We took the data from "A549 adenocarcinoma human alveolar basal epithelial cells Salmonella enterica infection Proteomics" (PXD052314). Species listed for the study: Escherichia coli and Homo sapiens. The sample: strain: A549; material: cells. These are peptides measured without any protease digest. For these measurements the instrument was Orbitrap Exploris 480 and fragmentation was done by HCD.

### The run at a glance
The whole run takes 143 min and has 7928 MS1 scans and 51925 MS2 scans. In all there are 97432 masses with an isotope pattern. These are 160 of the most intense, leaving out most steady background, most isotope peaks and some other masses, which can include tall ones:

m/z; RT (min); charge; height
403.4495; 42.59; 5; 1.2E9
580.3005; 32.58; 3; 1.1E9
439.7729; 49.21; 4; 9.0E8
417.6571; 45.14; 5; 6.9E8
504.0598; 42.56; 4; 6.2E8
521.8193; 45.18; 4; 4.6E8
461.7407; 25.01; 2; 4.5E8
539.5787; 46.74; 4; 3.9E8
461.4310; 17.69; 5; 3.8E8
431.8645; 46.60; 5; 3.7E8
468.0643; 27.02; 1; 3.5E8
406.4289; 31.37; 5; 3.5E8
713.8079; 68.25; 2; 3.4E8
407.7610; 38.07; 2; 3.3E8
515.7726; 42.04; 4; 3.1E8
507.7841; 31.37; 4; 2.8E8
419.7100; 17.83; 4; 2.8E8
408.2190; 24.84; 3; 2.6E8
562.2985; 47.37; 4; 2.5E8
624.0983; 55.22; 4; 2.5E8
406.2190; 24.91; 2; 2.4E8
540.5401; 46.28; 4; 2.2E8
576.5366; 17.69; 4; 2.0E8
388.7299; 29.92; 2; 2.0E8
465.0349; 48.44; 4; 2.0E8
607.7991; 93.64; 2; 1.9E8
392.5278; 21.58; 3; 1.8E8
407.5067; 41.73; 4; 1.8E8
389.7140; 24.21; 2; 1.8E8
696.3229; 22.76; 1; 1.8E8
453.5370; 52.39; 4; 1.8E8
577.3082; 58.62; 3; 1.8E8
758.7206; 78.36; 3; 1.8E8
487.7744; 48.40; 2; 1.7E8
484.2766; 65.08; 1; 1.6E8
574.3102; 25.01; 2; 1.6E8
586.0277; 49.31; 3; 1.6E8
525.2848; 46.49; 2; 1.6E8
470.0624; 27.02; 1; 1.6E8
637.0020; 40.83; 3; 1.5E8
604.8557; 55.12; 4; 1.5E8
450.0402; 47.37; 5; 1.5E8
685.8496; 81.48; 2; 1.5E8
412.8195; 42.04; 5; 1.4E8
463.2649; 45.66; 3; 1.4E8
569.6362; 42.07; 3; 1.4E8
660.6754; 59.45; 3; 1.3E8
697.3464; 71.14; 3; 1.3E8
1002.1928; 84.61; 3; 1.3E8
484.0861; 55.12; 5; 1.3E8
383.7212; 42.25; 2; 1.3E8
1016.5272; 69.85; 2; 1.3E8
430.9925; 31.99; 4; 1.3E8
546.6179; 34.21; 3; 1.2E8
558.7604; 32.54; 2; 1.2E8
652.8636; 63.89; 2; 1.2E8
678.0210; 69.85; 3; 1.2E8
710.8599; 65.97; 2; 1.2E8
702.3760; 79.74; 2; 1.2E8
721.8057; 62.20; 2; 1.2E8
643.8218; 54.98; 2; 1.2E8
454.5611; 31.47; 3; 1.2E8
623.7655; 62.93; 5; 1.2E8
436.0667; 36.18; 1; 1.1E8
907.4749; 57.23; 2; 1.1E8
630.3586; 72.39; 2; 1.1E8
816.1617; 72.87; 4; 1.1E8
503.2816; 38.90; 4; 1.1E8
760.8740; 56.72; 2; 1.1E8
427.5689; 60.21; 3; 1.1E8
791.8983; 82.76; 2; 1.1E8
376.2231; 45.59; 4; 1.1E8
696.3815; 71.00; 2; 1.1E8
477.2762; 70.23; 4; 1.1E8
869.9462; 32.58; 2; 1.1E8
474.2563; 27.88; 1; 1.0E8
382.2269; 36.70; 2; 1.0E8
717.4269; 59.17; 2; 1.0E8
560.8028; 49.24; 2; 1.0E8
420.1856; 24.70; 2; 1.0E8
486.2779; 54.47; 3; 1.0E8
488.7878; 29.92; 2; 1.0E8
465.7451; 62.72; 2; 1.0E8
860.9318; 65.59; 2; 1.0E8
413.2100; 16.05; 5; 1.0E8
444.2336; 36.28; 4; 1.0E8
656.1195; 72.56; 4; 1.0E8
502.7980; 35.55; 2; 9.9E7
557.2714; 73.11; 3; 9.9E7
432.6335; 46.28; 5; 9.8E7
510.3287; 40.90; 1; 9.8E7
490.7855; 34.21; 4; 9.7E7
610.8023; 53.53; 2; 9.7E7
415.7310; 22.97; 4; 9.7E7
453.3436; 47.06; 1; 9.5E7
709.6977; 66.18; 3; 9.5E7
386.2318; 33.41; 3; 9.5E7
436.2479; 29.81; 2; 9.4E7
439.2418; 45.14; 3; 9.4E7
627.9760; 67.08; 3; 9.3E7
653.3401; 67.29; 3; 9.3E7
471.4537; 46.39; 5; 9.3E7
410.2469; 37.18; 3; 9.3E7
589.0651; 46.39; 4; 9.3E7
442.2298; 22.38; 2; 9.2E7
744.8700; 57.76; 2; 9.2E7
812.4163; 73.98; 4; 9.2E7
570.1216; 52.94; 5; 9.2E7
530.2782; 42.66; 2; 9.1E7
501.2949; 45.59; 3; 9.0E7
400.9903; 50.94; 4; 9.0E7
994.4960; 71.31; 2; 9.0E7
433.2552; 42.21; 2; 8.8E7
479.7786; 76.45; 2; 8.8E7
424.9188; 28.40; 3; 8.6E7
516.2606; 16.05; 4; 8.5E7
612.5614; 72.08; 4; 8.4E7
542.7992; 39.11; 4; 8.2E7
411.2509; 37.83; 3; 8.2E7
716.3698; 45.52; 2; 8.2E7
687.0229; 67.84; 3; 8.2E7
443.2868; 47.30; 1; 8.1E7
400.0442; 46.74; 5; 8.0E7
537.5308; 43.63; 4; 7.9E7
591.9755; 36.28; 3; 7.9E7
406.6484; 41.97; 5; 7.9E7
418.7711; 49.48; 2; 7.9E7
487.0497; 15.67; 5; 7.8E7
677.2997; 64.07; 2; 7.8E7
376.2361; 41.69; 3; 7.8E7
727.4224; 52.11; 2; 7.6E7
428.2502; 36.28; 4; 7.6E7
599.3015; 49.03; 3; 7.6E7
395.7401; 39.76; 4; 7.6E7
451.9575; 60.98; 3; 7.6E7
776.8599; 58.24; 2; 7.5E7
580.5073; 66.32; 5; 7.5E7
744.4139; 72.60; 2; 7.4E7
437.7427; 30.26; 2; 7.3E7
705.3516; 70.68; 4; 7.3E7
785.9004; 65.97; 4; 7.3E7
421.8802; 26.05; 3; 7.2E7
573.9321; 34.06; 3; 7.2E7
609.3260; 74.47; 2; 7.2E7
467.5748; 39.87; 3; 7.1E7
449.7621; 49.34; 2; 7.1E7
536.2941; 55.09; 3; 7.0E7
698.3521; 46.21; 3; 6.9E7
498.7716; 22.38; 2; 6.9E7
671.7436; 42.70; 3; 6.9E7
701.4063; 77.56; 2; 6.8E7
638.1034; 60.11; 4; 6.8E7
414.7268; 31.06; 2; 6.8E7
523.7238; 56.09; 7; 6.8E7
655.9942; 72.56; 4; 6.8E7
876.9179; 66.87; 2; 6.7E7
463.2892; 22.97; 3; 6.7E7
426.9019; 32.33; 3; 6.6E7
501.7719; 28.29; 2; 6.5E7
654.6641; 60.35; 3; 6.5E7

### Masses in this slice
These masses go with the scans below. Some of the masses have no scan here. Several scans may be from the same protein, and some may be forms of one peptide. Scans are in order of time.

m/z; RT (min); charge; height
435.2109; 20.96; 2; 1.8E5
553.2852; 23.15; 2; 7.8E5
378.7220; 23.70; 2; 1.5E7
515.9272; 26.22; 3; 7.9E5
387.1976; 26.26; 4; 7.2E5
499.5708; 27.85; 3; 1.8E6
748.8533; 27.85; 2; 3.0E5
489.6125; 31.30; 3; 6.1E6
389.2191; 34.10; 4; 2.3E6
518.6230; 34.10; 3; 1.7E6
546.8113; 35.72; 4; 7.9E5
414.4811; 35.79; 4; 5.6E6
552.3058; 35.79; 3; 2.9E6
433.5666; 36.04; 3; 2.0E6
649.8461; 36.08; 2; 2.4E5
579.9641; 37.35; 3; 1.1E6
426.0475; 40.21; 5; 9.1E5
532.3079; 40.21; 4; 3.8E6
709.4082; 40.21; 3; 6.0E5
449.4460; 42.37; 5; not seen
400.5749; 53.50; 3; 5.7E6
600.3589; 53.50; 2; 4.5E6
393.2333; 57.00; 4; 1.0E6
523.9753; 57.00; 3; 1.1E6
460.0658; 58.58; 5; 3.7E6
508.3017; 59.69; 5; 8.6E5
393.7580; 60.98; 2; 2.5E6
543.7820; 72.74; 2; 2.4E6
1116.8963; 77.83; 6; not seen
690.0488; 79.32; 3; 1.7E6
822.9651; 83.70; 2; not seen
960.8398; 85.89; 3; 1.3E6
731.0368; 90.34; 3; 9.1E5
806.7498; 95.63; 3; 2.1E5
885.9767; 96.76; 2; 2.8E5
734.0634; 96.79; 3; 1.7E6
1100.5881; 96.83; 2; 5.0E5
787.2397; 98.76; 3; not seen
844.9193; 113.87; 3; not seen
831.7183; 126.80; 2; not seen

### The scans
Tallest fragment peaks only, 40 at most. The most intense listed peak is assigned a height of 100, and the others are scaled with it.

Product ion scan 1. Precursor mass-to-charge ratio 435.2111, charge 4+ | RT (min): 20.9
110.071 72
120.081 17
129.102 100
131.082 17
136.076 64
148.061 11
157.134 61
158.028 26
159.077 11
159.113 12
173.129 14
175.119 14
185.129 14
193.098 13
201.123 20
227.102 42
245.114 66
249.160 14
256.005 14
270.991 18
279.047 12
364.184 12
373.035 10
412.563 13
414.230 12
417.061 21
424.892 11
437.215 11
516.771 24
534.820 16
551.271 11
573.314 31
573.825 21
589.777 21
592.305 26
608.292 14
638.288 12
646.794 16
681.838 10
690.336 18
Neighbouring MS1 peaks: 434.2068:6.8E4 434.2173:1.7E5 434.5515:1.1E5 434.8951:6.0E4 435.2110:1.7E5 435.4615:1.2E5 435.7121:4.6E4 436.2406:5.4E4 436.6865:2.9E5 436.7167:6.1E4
First choice: no peptide assigned

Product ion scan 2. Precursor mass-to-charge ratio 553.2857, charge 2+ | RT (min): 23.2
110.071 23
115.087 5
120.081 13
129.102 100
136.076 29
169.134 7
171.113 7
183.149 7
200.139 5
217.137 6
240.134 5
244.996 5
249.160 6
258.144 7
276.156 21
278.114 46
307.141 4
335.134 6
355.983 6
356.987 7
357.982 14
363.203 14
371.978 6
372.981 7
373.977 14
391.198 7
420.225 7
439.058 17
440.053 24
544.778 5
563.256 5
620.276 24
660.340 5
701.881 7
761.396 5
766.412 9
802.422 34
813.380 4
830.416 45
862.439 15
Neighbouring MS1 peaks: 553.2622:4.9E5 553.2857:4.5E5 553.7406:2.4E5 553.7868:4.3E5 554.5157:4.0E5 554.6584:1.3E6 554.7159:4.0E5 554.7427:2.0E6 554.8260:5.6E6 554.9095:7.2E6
First choice: RDYQGPLKE [90%]
Protein: ATP-citrate synthase (ACLY, P53396)
Fragment ions:
276.16  y2 +KE
563.26  b4
620.28  b5 +G
830.42  b7 +PL
258.14  y2-H2O
813.38  b7-NH3
802.42  a7
544.78  p-NH3^2
136.08  imm(Y)

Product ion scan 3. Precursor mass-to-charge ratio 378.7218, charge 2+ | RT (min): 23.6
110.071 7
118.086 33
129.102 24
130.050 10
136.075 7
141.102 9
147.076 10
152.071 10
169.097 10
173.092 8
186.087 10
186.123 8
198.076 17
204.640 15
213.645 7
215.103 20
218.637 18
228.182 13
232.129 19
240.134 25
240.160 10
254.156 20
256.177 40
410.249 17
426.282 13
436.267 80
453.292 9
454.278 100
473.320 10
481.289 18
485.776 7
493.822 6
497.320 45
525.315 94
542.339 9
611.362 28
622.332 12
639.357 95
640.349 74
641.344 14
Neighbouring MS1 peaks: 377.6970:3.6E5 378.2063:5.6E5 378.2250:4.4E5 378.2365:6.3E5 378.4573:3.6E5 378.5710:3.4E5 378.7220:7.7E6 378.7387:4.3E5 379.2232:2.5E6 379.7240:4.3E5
First choice: RVPTANV [60%]
Fragment ions:
118.09  y1 +V
232.13  y2 +N
256.18  b2 +RV
454.28  b4 +PT
525.32  b5 +A
639.36  b6 +N
215.10  y2-NH3
436.27  b4-H2O
218.64  b4-H2O^2
254.16  b5-H2O^2
622.33  b6-NH3
228.18  a2
426.28  a4
497.32  a5
611.36  a6
173.09  internal TA
186.09  internal AN

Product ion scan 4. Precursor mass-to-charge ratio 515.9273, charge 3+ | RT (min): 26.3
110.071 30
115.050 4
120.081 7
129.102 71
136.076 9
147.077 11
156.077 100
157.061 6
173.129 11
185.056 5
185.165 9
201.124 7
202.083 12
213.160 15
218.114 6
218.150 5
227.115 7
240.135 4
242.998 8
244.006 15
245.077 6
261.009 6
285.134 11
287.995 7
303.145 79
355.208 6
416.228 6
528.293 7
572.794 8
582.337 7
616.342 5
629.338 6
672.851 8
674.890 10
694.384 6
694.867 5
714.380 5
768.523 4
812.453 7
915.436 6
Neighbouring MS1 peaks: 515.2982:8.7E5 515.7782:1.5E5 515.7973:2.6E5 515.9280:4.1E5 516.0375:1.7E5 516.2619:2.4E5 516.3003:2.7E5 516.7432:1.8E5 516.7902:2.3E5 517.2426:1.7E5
First choice: SNSLTKDSMNIKAH [99%]
Protein: Protein UXT (UXT, Q9UBK9)
Fragment ions:
156.08  y1 +H
227.12  y2 +A
355.21  y3 +K
582.34  y5 +NI
915.44  y8 +DSM
572.79  y10^2 +TK
629.34  y11^2 +L
672.85  y12^2 +S
202.08  b2 +SN
185.06  b2-NH3
110.07  imm(H)

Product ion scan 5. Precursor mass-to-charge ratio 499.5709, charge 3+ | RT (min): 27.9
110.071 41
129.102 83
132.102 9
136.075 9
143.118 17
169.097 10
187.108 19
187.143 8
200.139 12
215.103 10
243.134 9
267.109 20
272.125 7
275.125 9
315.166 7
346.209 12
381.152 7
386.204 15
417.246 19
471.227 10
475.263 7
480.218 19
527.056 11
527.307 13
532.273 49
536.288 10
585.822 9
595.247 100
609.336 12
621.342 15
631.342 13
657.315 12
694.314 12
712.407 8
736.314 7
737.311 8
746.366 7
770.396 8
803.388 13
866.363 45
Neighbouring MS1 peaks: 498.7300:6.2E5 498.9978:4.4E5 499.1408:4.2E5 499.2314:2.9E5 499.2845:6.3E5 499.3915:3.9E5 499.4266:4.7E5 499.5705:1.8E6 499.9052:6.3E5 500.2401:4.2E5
First choice: HEGGVDVGDVDAKAQ [99%]
Protein: ATP-citrate synthase (ACLY, P53396)
Fragment ions:
346.21  y3 +KAQ
417.25  y4 +A
532.27  y5 +D
631.34  y6 +V
746.37  y7 +D
803.39  y8 +G
267.11  b2 +HE
381.15  b4 +GG
480.22  b5 +V
595.25  b6 +D
694.31  b7 +V
866.36  b9 +GD
187.11  internal VD-CO
200.14  internal AK
215.10  internal VD
272.13  internal GVD
315.17  internal DAK
386.20  internal DAKA
110.07  imm(H)

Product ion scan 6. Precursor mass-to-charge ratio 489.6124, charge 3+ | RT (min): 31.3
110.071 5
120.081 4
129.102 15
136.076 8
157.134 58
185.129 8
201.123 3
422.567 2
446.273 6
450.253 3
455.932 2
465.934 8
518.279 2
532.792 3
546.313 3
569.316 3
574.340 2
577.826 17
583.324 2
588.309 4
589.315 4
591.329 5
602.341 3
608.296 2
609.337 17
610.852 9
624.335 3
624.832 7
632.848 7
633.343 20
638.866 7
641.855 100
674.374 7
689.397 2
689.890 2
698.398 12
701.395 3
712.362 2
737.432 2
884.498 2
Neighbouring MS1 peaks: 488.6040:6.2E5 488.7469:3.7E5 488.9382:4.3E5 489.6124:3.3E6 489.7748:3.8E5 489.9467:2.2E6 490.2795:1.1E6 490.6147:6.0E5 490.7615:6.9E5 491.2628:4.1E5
First choice: AIQNRFKYARVT [99%]
Protein: ATP-citrate synthase (ACLY, P53396)
Fragment ions:
446.27  y4
609.34  y5 +Y
737.43  y6 +K
884.50  y7 +F
577.83  y9^2 +NR
641.86  y10^2 +Q
698.40  y11^2 +I
465.93  y11^3
185.13  b2 +AI
201.12  y2-H2O
591.33  y5-H2O
569.32  y9-NH3^2
632.85  y10-H2O^2
633.34  y10-NH3^2
689.40  y11-H2O^2
689.89  y11-NH3^2
157.13  a2
546.31  internal NRFK
120.08  imm(F)
136.08  imm(Y)

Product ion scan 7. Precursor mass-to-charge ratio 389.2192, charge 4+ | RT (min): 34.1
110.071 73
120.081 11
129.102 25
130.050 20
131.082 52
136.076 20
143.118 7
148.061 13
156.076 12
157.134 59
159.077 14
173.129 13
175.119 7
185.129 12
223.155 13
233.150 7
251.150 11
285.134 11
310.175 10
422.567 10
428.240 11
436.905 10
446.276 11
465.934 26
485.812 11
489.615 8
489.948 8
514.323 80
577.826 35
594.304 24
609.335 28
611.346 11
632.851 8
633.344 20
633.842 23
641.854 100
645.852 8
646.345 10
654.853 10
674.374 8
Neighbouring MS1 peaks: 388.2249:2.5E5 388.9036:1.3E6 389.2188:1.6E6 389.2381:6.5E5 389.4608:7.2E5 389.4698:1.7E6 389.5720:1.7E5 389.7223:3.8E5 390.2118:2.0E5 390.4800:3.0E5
Compared with scan 6, the neutral mass is about 87.03 Da heavier. The peaks in common include scan 6's y4, y5, y9^2, y10^2 and y11^3.
First choice: SAIQNRFKYARVT [99%]
Protein: ATP-citrate synthase (ACLY, P53396)
Fragment ions:
446.28  y4
609.34  y5 +Y
577.83  y9^2
641.85  y10^2 +Q
428.24  y10^3
465.93  y11^3 +I
489.62  y12^3 +A
159.08  b2 +SA
632.85  y10-H2O^2
633.34  y10-NH3^2
131.08  a2
157.13  internal AI-CO
185.13  internal AI
120.08  imm(F)
136.08  imm(Y)
489.95  y12^3 M+1
633.84  y10-NH3^2 M+1

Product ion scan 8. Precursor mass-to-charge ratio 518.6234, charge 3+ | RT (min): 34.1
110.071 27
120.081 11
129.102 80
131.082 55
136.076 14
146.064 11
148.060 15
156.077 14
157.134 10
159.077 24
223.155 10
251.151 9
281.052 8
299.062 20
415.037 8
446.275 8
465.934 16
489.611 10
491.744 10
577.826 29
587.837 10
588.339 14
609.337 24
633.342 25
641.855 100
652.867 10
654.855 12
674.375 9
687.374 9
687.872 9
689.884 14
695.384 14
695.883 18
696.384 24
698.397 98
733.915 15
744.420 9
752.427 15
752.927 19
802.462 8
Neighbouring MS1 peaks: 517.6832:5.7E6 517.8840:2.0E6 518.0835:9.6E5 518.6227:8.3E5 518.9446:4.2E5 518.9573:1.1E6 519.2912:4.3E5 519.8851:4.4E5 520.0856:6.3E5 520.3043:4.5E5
The same neutral mass as scan 7, in a different charge state and at about the same time. Shared peaks include scan 7's b2, y4, y5, y9^2, y10^2, y11^3 and y12^3.
First choice: SAIQNRFKYARVT [99%]
Protein: ATP-citrate synthase (ACLY, P53396)
Fragment ions:
446.28  y4
609.34  y5 +Y
577.83  y9^2
641.86  y10^2 +Q
698.40  y11^2 +I
465.93  y11^3
733.92  y12^2 +A
489.61  y12^3
159.08  b2 +SA
633.34  y10-NH3^2
689.88  y11-NH3^2
131.08  a2
120.08  imm(F)
136.08  imm(Y)

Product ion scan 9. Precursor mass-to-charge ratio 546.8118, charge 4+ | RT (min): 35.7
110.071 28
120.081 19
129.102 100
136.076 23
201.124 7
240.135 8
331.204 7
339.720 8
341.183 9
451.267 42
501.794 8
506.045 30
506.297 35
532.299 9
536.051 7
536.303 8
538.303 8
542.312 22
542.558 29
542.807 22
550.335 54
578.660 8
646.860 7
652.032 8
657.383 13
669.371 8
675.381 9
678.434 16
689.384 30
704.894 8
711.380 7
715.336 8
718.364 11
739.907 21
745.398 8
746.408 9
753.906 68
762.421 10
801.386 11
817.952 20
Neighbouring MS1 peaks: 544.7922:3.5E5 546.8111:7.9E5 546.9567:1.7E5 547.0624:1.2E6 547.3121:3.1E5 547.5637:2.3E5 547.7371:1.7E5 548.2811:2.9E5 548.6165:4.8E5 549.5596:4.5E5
First choice: [Acetyl]-ATPPKRRAVEATGEKVLRY [90%]
Protein: Protein UXT (UXT, Q9UBK9)
Fragment ions:
451.27  y3 +LRY
550.34  y4 +V
678.43  y5 +K
339.72  y5^2
657.38  y17^3
689.38  b13^2
753.91  b14^2 +E
817.95  b15^2 +K
578.66  b16^3 +V
331.20  y5-NH3^2
501.79  b9-NH3^2
745.40  b14-NH3^2
542.31  p-H2O^4
542.56  p-NH3^4
136.08  imm(Y)
542.81  p-NH3^4 M+1

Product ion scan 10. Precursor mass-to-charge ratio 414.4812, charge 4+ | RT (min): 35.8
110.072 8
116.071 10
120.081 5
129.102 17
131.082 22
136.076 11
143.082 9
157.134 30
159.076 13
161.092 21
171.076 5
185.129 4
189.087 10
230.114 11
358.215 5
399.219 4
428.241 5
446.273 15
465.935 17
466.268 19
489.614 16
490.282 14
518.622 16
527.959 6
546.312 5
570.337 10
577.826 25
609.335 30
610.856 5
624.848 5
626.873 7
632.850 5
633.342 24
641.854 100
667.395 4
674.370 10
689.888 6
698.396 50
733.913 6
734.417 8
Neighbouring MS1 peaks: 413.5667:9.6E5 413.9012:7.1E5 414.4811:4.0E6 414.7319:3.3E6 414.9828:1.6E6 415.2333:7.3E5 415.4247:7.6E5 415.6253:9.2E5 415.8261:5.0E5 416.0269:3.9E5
Against scan 8, the neutral mass is about 101.05 Da heavier. Shared peaks include that scan's y4, y5, y9^2, y10^2, y11^2, y11^3, y12^2 and y12^3.
First choice: TSAIQNRFKYARVT [99%]
Protein: ATP-citrate synthase (ACLY, P53396)
Fragment ions:
446.27  y4
609.34  y5 +Y
577.83  y9^2
641.85  y10^2 +Q
428.24  y10^3
698.40  y11^2 +I
465.94  y11^3
733.91  y12^2 +A
489.61  y12^3
518.62  y13^3 +S
189.09  b2 +TS
632.85  y10-H2O^2
633.34  y10-NH3^2
689.89  y11-NH3^2
171.08  b2-H2O
161.09  a2
131.08  internal SA-CO
157.13  internal AI-CO
159.08  internal SA
185.13  internal AI
546.31  internal NRFK
120.08  imm(F)
136.08  imm(Y)
466.27  y11^3 M+1
734.42  y12^2 M+1

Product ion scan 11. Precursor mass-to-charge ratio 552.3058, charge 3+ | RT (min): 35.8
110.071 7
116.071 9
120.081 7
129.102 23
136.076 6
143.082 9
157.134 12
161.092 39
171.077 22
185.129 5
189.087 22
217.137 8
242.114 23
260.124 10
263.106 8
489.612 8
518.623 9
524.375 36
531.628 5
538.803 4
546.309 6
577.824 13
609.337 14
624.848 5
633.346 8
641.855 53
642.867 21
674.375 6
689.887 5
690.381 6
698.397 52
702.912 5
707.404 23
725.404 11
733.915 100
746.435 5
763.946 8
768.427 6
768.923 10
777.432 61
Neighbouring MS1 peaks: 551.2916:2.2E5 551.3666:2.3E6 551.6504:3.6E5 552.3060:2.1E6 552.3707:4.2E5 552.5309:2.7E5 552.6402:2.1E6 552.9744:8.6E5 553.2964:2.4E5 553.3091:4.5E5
Same neutral mass as scan 10, at another charge and at about the same time. The peaks in common include that scan's b2, y5, y9^2, y10^2, y11^2, y12^2, y12^3 and y13^3.
First choice: TSAIQNRFKYARVT [99%]
Protein: ATP-citrate synthase (ACLY, P53396)
Fragment ions:
609.34  y5
577.82  y9^2
641.86  y10^2 +Q
698.40  y11^2 +I
733.92  y12^2 +A
489.61  y12^3
777.43  y13^2 +S
518.62  y13^3
189.09  b2 +TS
260.12  b3 +A
768.43  b13^2
633.35  y10-NH3^2
689.89  y11-NH3^2
725.40  y12-NH3^2
768.92  y13-NH3^2
171.08  b2-H2O
242.11  b3-H2O
161.09  a2
157.13  internal AI-CO
185.13  internal AI
120.08  imm(F)
136.08  imm(Y)

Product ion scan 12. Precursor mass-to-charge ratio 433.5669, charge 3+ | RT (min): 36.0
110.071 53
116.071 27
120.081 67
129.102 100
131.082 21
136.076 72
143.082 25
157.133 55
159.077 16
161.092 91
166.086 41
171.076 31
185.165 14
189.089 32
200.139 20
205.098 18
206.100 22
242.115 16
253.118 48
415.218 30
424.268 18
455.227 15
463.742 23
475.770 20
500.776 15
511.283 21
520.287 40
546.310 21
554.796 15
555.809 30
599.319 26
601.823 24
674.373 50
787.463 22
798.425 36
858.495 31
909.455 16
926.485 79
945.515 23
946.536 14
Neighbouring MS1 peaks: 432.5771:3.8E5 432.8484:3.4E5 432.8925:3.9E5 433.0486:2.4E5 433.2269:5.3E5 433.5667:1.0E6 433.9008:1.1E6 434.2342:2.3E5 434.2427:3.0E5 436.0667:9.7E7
Compared with scan 11, this peptide measures about 356.22 Da lighter. Recurring here: scan 11's b2. Shifted by that mass, divided by the ion's charge: scan 11's y5 to 253.12 (y2 here), y10^2 to 463.74 (y7^2 here), y11^2 to 520.29 (y8^2 here), y12^2 to 555.81 (y9^2 here), y13^2 to 599.32 (y10^2 here).
First choice: TSAIQNRFKYA [99%]
Protein: ATP-citrate synthase (ACLY, P53396)
Fragment ions:
253.12  y2 +YA
798.43  y6
926.49  y7 +Q
463.74  y7^2
520.29  y8^2 +I
555.81  y9^2 +A
599.32  y10^2 +S
189.09  b2 +TS
909.46  y7-NH3
455.23  y7-NH3^2
171.08  b2-H2O
242.12  b3-H2O
161.09  a2
131.08  internal SA-CO
159.08  internal SA
120.08  imm(F)
136.08  imm(Y)

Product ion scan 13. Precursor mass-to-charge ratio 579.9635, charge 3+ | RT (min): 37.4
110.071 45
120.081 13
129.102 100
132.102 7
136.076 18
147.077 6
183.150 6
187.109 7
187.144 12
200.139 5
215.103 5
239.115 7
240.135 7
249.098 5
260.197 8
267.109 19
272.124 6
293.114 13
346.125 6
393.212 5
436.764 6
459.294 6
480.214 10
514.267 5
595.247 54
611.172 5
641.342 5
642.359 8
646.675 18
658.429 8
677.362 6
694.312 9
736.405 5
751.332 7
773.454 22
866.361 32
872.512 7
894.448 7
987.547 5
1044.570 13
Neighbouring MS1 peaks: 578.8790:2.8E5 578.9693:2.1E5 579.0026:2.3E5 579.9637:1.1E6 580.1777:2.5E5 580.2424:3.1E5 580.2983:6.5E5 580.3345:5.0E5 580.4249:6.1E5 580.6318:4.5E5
Compared with scan 5, this peptide measures about 241.18 Da heavier. Recurring here: that scan's b2, b5, b6, b7 and b9. Shifted by that mass: scan 5's y4 to 658.43 (y6 here), y5 to 773.45 (y7 here), y6 to 872.51 (y8 here), y7 to 987.55 (y9 here), y8 to 1044.57 (y10 here).
First choice: HEGGVDVGDVDAKAQKL [99%]
Protein: ATP-citrate synthase (ACLY, P53396)
Fragment ions:
132.10  y1 +L
260.20  y2 +K
459.29  y4 +AQ
658.43  y6 +AK
773.45  y7 +D
872.51  y8 +V
436.76  y8^2
987.55  y9 +D
1044.57  y10 +G
736.41  y15^2
267.11  b2 +HE
480.21  b5 +GGV
595.25  b6 +D
694.31  b7 +V
751.33  b8 +G
866.36  b9 +D
514.27  y10-NH3^2
249.10  b2-H2O
239.12  a2
187.11  internal VD-CO
200.14  internal AK
215.10  internal VD
272.12  internal GVD
110.07  imm(H)

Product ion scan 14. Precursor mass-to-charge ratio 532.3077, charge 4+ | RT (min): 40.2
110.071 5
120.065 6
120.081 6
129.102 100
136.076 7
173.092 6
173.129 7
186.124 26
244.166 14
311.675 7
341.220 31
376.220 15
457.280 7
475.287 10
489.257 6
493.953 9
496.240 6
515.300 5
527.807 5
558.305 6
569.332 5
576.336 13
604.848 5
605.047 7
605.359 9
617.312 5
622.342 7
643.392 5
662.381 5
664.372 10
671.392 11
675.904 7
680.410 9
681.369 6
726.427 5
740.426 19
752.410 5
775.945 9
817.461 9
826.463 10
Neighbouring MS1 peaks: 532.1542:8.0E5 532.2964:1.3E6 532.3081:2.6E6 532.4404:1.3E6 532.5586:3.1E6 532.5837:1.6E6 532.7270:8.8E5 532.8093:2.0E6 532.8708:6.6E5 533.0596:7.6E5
First choice: GVKSWLKPRLGQEATVGKAT [90%]
Protein: ATP-citrate synthase (ACLY, P53396)
Fragment ions:
120.07  y1 +T
376.22  y4 +GKA
475.29  y5 +V
576.34  y6 +T
664.37  y13^2
558.31  b5
671.39  b6 +L
675.90  b12^2
740.43  b13^2 +E
493.95  b13^3
775.95  b14^2 +A
826.46  b15^2 +T
173.09  y2-H2O
457.28  y5-H2O
817.46  b15-H2O^2
129.10  a2
643.39  a6
527.81  p-H2O^4
186.12  internal GK
515.30  internal KSWL
681.37  internal PRLGQE

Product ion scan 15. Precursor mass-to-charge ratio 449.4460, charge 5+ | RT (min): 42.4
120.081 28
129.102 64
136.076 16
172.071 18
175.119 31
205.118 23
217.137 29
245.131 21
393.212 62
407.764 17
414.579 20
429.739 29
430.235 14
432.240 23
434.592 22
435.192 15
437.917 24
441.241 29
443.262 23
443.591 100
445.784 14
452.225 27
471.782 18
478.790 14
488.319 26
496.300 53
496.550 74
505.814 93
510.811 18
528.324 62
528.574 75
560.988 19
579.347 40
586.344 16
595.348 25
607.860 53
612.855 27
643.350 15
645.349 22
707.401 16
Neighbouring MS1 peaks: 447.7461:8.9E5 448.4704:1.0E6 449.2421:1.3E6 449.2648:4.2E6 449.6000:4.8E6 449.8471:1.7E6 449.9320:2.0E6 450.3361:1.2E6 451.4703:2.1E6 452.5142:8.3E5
First choice: RDYQGPLKEHEVTIFVRR [90%]
Protein: ATP-citrate synthase (ACLY, P53396)
Fragment ions:
175.12  y1 +R
445.78  y7^2
643.35  y10^2 +EHE
707.40  y11^2 +K
560.99  y14^3 +GPL
435.19  b3 +RDY
120.08  imm(F)
136.08  imm(Y)

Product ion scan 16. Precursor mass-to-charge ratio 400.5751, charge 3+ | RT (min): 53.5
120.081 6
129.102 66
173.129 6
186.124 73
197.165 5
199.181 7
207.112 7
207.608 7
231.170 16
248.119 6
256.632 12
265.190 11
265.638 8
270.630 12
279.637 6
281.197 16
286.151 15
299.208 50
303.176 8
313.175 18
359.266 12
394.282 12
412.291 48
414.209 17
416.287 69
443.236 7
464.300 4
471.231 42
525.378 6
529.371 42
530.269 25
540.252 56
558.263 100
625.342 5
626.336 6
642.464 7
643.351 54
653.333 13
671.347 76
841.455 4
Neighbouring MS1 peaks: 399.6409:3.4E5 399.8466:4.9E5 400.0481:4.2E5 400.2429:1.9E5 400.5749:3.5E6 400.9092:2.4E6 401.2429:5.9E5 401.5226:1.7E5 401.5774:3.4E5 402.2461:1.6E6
First choice: REQGSLLGKLV [99%]
Protein: Multifunctional protein CAD (CAD, P27708)
Fragment ions:
231.17  y2 +LV
359.27  y3 +K
416.29  y4 +G
529.37  y5 +L
265.19  y5^2
286.15  b2 +RE
414.21  b3 +Q
207.61  b3^2
471.23  b4 +G
558.26  b5 +S
279.64  b5^2
671.35  b6 +L
841.46  b8 +LG
540.25  b5-H2O
270.63  b5-H2O^2
653.33  b6-H2O
443.24  a4
530.27  a5
643.35  a6
186.12  internal GK
299.21  internal LGK
412.29  internal LLGK

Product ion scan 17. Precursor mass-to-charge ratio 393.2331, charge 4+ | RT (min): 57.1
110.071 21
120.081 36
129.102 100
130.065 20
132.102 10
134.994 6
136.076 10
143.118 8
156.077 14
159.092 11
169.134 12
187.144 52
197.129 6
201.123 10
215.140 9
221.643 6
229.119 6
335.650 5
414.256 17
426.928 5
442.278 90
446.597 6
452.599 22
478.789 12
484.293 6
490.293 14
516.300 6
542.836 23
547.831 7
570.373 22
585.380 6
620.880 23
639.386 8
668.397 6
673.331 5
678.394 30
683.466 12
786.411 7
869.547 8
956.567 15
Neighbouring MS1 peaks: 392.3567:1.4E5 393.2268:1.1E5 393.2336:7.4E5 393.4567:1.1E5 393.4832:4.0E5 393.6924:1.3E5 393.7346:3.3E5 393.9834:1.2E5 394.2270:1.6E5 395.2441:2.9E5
First choice: TLDGVKSWLKPRLG [99%]
Protein: ATP-citrate synthase (ACLY, P53396)
Fragment ions:
442.28  y4
221.64  y4^2
570.37  y5 +K
956.57  y8 +SWL
478.79  y8^2
542.84  y9^2 +K
620.88  y11^2 +GV
414.26  y11^3
678.39  y12^2 +D
452.60  y12^3
490.29  y13^3 +L
215.14  b2 +TL
197.13  b2-H2O
187.14  a2
201.12  internal LD-CO
229.12  internal LD
159.09  imm(W)

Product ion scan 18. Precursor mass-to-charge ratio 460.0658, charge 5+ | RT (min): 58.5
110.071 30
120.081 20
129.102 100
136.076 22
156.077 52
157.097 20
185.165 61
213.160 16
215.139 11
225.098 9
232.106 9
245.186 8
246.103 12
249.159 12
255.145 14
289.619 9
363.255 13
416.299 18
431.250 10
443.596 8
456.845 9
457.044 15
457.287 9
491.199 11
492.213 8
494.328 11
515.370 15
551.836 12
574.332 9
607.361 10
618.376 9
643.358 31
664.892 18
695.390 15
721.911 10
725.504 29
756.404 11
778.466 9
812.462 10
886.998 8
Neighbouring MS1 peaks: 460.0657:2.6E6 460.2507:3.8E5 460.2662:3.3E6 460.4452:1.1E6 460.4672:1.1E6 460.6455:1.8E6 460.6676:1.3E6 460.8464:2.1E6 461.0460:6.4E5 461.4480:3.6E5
First choice: LVGVDEKLNPEDIKKHLLVH [99%]
Protein: ATP-citrate synthase (ACLY, P53396)
Fragment ions:
156.08  y1 +H
255.15  y2 +V
618.38  y5 +HLL
494.33  y8^2 +IKK
551.84  y9^2 +D
664.89  y11^2 +PE
443.60  y11^3
721.91  y12^2 +N
778.47  y13^2 +L
643.36  y16^3 +DEK
695.39  y18^3 +GV
213.16  b2 +LV
607.36  y10-H2O^2
185.17  a2
129.10  internal VG-CO
157.10  internal VG
110.07  imm(H)
Further peaks fit a co-eluting peptide: SHEHSPSDLEAHFVPLVKRL, 5+, precursor 460.45. Ions: b2 225.10, y3 416.30, b4 491.20, y4 515.37, y6 725.50

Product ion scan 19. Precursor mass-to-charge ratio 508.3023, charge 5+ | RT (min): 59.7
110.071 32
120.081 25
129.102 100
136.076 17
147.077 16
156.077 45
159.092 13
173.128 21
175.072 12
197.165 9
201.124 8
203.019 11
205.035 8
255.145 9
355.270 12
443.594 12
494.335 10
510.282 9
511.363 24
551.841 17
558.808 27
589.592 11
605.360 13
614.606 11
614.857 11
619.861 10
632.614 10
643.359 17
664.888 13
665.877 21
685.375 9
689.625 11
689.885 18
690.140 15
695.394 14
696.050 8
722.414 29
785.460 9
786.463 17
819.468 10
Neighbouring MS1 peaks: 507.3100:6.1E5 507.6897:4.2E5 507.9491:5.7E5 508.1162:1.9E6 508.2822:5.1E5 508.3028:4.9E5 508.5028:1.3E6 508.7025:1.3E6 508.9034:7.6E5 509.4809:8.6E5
Compared with scan 18, the neutral mass is about 241.18 Da heavier. Recurring here: that scan's y1, y2, y9^2, y11^2, y11^3, y16^3 and y18^3.
First choice: KLLVGVDEKLNPEDIKKHLLVH [90%]
Protein: ATP-citrate synthase (ACLY, P53396)
Fragment ions:
156.08  y1 +H
255.15  y2 +V
551.84  y9^2
664.89  y11^2 +PE
443.59  y11^3
643.36  y16^3
695.39  y18^3 +GV
355.27  b3 +KLL
511.36  b5 +VG
605.36  b11^2
110.07  imm(H)

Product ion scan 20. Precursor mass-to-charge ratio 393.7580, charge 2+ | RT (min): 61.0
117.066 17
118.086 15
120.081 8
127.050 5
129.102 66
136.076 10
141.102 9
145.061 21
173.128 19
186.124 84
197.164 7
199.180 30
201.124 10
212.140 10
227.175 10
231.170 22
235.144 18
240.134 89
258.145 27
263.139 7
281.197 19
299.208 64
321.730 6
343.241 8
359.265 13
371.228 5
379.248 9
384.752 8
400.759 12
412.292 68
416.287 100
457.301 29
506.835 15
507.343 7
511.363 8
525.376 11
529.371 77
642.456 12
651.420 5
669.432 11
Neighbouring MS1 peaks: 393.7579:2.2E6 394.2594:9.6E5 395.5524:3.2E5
Against scan 16, the neutral mass is about 413.20 Da lighter. Recurring here: that scan's y2, y3, y4 and y5. Moved by the same mass: scan 16's b5 to 145.06 (b2 here), b6 to 258.15 (b3 here).
First choice: GSLLGKLV [98%]
Protein: Multifunctional protein CAD (CAD, P27708)
Fragment ions:
118.09  y1 +V
231.17  y2 +L
359.27  y3 +K
416.29  y4 +G
529.37  y5 +L
642.46  y6 +L
321.73  y6^2
145.06  b2 +GS
258.15  b3 +L
371.23  b4 +L
669.43  b7 +GKL
127.05  b2-H2O
240.13  b3-H2O
651.42  b7-H2O
117.07  a2
384.75  p-H2O^2
173.13  internal SL-CO
186.12  internal GK
199.18  internal LL-CO
201.12  internal SL
227.18  internal LL
299.21  internal LGK
412.29  internal LLGK

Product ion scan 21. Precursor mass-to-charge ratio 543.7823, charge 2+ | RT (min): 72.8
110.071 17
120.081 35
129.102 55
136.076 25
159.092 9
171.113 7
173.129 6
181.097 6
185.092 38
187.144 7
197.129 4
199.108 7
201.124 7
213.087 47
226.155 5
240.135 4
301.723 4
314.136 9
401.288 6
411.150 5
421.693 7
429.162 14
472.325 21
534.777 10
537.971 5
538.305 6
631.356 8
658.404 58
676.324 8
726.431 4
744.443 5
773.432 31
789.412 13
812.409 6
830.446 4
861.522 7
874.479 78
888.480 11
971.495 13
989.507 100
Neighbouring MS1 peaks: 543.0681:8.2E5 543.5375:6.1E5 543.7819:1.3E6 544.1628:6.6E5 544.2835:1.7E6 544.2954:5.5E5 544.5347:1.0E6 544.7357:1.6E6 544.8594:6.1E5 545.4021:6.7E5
First choice: PDTDWARLL [99%]
Protein: ATP-citrate synthase (ACLY, P53396)
Fragment ions:
401.29  y3 +RLL
472.33  y4 +A
658.40  y5 +W
773.43  y6 +D
874.48  y7 +T
989.51  y8 +D
213.09  b2 +PD
314.14  b3 +T
429.16  b4 +D
421.69  b7^2 +WAR
971.50  y8-H2O
411.15  b4-H2O
185.09  a2
534.78  p-H2O^2
159.09  imm(W)

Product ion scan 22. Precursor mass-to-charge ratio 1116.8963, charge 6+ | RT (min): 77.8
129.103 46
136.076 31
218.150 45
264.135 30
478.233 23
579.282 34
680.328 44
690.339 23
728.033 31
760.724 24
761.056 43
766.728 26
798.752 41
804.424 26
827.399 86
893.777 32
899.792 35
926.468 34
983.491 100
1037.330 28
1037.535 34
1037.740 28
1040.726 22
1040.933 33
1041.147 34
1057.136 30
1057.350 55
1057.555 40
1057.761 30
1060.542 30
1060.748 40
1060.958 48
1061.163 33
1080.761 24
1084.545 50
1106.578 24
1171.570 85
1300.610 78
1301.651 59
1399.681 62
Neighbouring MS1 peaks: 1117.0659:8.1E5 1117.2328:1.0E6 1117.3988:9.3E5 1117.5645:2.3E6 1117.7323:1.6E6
First choice: no confident match

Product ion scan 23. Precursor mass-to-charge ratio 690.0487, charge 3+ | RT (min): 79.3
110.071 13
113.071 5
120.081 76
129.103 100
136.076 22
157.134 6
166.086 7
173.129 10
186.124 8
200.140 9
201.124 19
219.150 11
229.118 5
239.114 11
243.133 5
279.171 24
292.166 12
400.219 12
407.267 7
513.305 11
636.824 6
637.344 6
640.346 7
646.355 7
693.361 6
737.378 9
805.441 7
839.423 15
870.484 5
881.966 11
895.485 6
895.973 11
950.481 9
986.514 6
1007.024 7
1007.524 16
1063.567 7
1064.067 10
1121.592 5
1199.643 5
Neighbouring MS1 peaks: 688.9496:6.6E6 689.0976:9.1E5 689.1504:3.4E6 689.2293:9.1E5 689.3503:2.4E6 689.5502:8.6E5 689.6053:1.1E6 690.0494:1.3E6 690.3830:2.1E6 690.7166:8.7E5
First choice: [Acetyl]-SAKAISEQTGKELLYKFI [90%]
Protein: ATP-citrate synthase (ACLY, P53396)
Fragment ions:
279.17  y2 +FI
407.27  y3 +K
870.48  y15^2
400.22  b4
513.31  b5 +I
636.82  b12^2
693.36  b13^2 +L
895.49  b16^2 +LYK
839.42  b8-H2O
120.08  imm(F)
136.08  imm(Y)

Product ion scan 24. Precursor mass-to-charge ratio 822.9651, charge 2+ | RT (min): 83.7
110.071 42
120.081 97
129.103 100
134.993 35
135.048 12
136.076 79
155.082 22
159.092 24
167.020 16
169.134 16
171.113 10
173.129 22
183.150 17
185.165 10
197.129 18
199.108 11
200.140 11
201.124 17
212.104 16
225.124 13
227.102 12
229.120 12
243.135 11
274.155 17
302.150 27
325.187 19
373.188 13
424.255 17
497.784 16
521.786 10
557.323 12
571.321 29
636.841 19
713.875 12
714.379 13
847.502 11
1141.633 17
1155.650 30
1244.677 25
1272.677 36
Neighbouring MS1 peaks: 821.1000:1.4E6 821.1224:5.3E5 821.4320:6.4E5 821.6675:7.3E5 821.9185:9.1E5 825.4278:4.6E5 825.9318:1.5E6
First choice: NPLVVTKDGVYVLDL [60%]
Protein: ATP-citrate synthase (ACLY, P53396), if the peptide is right
Fragment ions:
212.10  b2 +NP
325.19  b3 +L
424.26  b4 +V
229.12  y2-H2O
136.08  imm(Y)

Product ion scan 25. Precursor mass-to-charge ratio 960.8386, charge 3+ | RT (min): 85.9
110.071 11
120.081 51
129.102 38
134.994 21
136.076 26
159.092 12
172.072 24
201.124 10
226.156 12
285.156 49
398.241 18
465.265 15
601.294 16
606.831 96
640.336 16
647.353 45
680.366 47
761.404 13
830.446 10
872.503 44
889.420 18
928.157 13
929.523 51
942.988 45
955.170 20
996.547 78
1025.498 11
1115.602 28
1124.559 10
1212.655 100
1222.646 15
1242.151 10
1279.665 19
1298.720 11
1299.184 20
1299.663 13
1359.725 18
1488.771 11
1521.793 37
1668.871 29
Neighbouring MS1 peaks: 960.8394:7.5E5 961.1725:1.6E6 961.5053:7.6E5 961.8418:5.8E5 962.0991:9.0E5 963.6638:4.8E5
First choice: none found

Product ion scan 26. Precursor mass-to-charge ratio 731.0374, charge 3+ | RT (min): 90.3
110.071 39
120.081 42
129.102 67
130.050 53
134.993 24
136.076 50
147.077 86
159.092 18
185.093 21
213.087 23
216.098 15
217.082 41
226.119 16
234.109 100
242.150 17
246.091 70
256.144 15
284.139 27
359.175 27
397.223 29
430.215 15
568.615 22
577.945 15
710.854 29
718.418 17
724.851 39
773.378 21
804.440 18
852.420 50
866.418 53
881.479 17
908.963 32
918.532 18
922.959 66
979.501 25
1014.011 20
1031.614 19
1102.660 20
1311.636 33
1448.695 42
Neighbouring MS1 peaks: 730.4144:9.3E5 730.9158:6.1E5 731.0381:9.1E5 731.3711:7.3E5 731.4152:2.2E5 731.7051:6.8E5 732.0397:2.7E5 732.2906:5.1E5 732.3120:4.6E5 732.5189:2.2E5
First choice: PDTDWARLLQDHPWLLSQ [90%]
Protein: ATP-citrate synthase (ACLY, P53396)
Fragment ions:
147.08  y1 +Q
234.11  y2 +S
213.09  b2 +PD
1311.64  b11
1448.70  b12 +H
724.85  b12^2
773.38  b13^2 +P
866.42  b14^2 +W
922.96  b15^2 +L
979.50  b16^2 +L
130.05  y1-NH3
216.10  y2-H2O
217.08  y2-NH3
1014.01  b17-H2O^2
185.09  a2
242.15  internal LQ
256.14  internal PW-CO
284.14  internal PW
397.22  internal PWL
110.07  imm(H)
159.09  imm(W)

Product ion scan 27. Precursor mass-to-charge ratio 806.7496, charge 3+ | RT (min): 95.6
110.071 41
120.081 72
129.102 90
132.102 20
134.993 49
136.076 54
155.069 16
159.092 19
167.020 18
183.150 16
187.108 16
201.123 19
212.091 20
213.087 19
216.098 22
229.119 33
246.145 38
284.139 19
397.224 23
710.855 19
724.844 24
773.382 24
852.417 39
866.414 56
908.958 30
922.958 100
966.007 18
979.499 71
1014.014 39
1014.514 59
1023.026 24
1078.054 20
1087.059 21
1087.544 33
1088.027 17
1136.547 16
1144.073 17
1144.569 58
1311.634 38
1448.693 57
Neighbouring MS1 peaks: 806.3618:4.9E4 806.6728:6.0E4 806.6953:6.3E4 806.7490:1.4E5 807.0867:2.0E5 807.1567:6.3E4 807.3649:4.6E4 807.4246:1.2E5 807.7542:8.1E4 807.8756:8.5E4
Against scan 26, the neutral mass is about 227.14 Da heavier. Shared peaks include that scan's b2, b11, b12, b12^2, b13^2, b14^2, b15^2 and b16^2.
First choice: PDTDWARLLQDHPWLLSQNL [90%]
Protein: ATP-citrate synthase (ACLY, P53396)
Fragment ions:
132.10  y1 +L
246.15  y2 +N
213.09  b2 +PD
1311.63  b11
1448.69  b12 +H
724.84  b12^2
773.38  b13^2 +P
866.41  b14^2 +W
922.96  b15^2 +L
979.50  b16^2 +L
1023.03  b17^2 +S
1144.07  b19^2 +QN
229.12  y2-NH3
1014.01  b17-H2O^2
201.12  internal LS
216.10  internal SQ
284.14  internal PW
397.22  internal PWL
110.07  imm(H)
159.09  imm(W)
1014.51  b17-H2O^2 M+1

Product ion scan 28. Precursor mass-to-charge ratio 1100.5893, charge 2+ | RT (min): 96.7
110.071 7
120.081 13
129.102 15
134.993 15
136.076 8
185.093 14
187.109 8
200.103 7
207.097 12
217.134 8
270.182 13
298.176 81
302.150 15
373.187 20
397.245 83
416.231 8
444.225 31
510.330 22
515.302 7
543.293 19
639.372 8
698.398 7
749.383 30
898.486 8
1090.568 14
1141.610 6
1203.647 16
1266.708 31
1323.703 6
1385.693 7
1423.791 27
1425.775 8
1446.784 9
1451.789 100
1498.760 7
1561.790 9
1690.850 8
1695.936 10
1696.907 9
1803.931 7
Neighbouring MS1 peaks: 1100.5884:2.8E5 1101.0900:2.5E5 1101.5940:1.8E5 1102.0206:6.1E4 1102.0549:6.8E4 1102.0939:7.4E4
First choice: [Acetyl]-AALVLEDGSVLRGQPFGAAVST [99%]
Protein: Multifunctional protein CAD (CAD, P27708)
Fragment ions:
207.10  y2 +ST
749.38  y8
1090.57  y11 +RGQ
1203.65  y12 +L
1446.78  y15 +GSV
1561.79  y16 +D
1690.85  y17 +E
1803.93  y18 +L
185.09  b2 +[Acetyl]-AA
298.18  b3 +L
397.25  b4 +V
510.33  b5 +L
639.37  b6 +E
1266.71  b12
1451.79  b14 +GQ
270.18  a3
1423.79  a14
187.11  internal SV
200.10  internal GAA
302.15  internal PFG
373.19  internal QPF
444.23  internal PFGAA
543.29  internal PFGAAV
120.08  imm(F)

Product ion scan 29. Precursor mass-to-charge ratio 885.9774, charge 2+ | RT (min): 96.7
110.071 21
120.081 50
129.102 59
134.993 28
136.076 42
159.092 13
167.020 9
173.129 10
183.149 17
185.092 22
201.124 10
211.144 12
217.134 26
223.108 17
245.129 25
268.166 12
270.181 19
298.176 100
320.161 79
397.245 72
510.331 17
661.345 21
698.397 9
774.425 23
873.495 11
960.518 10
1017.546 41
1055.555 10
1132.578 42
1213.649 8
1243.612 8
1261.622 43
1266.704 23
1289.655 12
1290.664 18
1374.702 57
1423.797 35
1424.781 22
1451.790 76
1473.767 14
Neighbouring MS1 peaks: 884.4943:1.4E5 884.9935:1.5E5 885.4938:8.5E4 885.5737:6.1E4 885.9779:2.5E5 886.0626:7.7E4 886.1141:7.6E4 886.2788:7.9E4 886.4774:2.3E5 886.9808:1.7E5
Relative to scan 28, this peptide measures about 429.22 Da lighter. Recurring here: that scan's b2, b3, b4, b5, b12 and b14. Moved by the same mass: scan 28's y8 to 320.16 (y3 here), y11 to 661.35 (y6 here), y12 to 774.43 (y7 here), y15 to 1017.55 (y10 here), y16 to 1132.58 (y11 here).
First choice: [Acetyl]-AALVLEDGSVLRGQPFG [90%]
Protein: Multifunctional protein CAD (CAD, P27708)
Fragment ions:
223.11  y2 +FG
320.16  y3 +P
661.35  y6 +RGQ
774.43  y7 +L
873.50  y8 +V
960.52  y9 +S
1017.55  y10 +G
1132.58  y11 +D
1261.62  y12 +E
1374.70  y13 +L
1473.77  y14 +V
185.09  b2 +[Acetyl]-AA
298.18  b3 +L
397.25  b4 +V
510.33  b5 +L
1266.70  b12
1451.79  b14 +GQ
1243.61  y12-H2O
270.18  a3
1423.80  a14
217.13  internal PF-CO
245.13  internal PF
120.08  imm(F)

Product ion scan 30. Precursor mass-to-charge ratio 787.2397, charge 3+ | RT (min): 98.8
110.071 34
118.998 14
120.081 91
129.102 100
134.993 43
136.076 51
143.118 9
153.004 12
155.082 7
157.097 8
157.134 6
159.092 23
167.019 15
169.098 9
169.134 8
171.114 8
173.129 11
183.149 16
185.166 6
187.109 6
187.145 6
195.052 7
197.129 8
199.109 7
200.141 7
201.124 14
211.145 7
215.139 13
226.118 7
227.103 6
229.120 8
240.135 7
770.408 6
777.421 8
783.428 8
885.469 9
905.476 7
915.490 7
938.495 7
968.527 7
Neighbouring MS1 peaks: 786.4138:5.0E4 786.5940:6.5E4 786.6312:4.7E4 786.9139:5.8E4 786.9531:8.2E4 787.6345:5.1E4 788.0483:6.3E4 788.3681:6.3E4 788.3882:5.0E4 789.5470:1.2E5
First choice: unidentified

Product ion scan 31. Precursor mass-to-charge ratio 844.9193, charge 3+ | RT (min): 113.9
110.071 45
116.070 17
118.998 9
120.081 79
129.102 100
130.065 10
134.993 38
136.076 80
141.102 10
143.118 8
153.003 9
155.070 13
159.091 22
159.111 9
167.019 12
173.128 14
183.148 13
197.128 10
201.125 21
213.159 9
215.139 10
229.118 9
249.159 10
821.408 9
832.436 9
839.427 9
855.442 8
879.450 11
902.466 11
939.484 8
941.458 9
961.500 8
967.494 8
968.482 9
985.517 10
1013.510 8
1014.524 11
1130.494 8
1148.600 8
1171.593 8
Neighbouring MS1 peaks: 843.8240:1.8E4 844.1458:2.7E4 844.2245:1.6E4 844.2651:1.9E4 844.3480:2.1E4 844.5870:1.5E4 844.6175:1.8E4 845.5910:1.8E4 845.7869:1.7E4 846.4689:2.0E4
First choice: no confident match

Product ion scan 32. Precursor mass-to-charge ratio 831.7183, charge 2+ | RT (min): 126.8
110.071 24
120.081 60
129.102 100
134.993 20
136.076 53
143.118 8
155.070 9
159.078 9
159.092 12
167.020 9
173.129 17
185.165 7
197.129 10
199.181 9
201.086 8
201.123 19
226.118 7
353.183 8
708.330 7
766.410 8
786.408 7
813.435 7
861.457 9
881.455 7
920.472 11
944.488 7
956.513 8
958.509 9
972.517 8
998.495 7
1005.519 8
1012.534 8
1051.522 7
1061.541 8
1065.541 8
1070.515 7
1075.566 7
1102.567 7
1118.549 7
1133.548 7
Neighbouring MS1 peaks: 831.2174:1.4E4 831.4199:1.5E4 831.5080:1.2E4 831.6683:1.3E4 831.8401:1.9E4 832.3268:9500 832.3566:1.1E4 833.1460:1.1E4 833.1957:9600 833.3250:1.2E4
First choice: no peptide assigned

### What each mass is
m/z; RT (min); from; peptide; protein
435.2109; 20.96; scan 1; no label; -
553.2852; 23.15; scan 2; RDYQGPLKE; ACLY
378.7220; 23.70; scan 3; RVPTANV (uncertain); -
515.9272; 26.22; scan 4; SNSLTKDSMNIKAH; UXT
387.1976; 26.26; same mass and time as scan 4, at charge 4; SNSLTKDSMNIKAH; UXT
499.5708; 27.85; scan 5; HEGGVDVGDVDAKAQ; ACLY
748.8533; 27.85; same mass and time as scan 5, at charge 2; HEGGVDVGDVDAKAQ; ACLY
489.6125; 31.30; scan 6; AIQNRFKYARVT; ACLY
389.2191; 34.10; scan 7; SAIQNRFKYARVT; ACLY
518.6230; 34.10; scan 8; SAIQNRFKYARVT; ACLY
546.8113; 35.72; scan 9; [Acetyl]-ATPPKRRAVEATGEKVLRY; UXT
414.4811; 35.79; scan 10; TSAIQNRFKYARVT; ACLY
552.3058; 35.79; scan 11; TSAIQNRFKYARVT; ACLY
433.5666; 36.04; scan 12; TSAIQNRFKYA; ACLY
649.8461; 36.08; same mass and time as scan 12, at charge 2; TSAIQNRFKYA; ACLY
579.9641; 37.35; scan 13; HEGGVDVGDVDAKAQKL; ACLY
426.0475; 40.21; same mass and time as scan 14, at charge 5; GVKSWLKPRLGQEATVGKAT; ACLY
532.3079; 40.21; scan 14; GVKSWLKPRLGQEATVGKAT; ACLY
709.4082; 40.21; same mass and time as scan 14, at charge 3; GVKSWLKPRLGQEATVGKAT; ACLY
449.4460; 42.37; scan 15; RDYQGPLKEHEVTIFVRR; ACLY
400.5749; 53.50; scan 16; REQGSLLGKLV; CAD
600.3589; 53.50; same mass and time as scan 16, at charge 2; REQGSLLGKLV; CAD
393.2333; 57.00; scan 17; TLDGVKSWLKPRLG; ACLY
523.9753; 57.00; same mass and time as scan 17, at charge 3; TLDGVKSWLKPRLG; ACLY
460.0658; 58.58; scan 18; LVGVDEKLNPEDIKKHLLVH; ACLY
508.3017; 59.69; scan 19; KLLVGVDEKLNPEDIKKHLLVH; ACLY
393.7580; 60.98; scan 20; GSLLGKLV; CAD
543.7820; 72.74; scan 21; PDTDWARLL; ACLY
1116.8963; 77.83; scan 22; no label; -
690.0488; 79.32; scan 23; [Acetyl]-SAKAISEQTGKELLYKFI; ACLY
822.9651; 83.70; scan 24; NPLVVTKDGVYVLDL (uncertain); ACLY, if the peptide is right
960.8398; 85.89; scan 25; no label; -
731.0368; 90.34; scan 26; PDTDWARLLQDHPWLLSQ; ACLY
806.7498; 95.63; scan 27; PDTDWARLLQDHPWLLSQNL; ACLY
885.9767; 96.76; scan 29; [Acetyl]-AALVLEDGSVLRGQPFG; CAD
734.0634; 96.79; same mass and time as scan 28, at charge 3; [Acetyl]-AALVLEDGSVLRGQPFGAAVST; CAD
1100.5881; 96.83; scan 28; [Acetyl]-AALVLEDGSVLRGQPFGAAVST; CAD
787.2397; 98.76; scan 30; no label; -
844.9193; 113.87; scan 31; no label; -
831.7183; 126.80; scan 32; no label; -

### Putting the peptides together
- Scans 2, 5, 6, 7, 8, 10, 11, 12, 13, 14, 15, 17, 18, 19, 21, 23, 26 and 27: 16 peptides of ATP-citrate synthase (ACLY, P53396). These scans cover residues 2-19, 22-55, 77-99, 136-172 and 362-379 of its 1101 residues. Scan 24 may belong here too.
- Scans 4 and 9: 2 peptides of Protein UXT (UXT, Q9UBK9). These scans cover residues 2-20 and 121-134 of its 157 residues.
- Scans 16, 20, 28 and 29: 4 peptides of Multifunctional protein CAD (CAD, P27708). These scans cover residues 2-23 and 129-139 of its 2225 residues.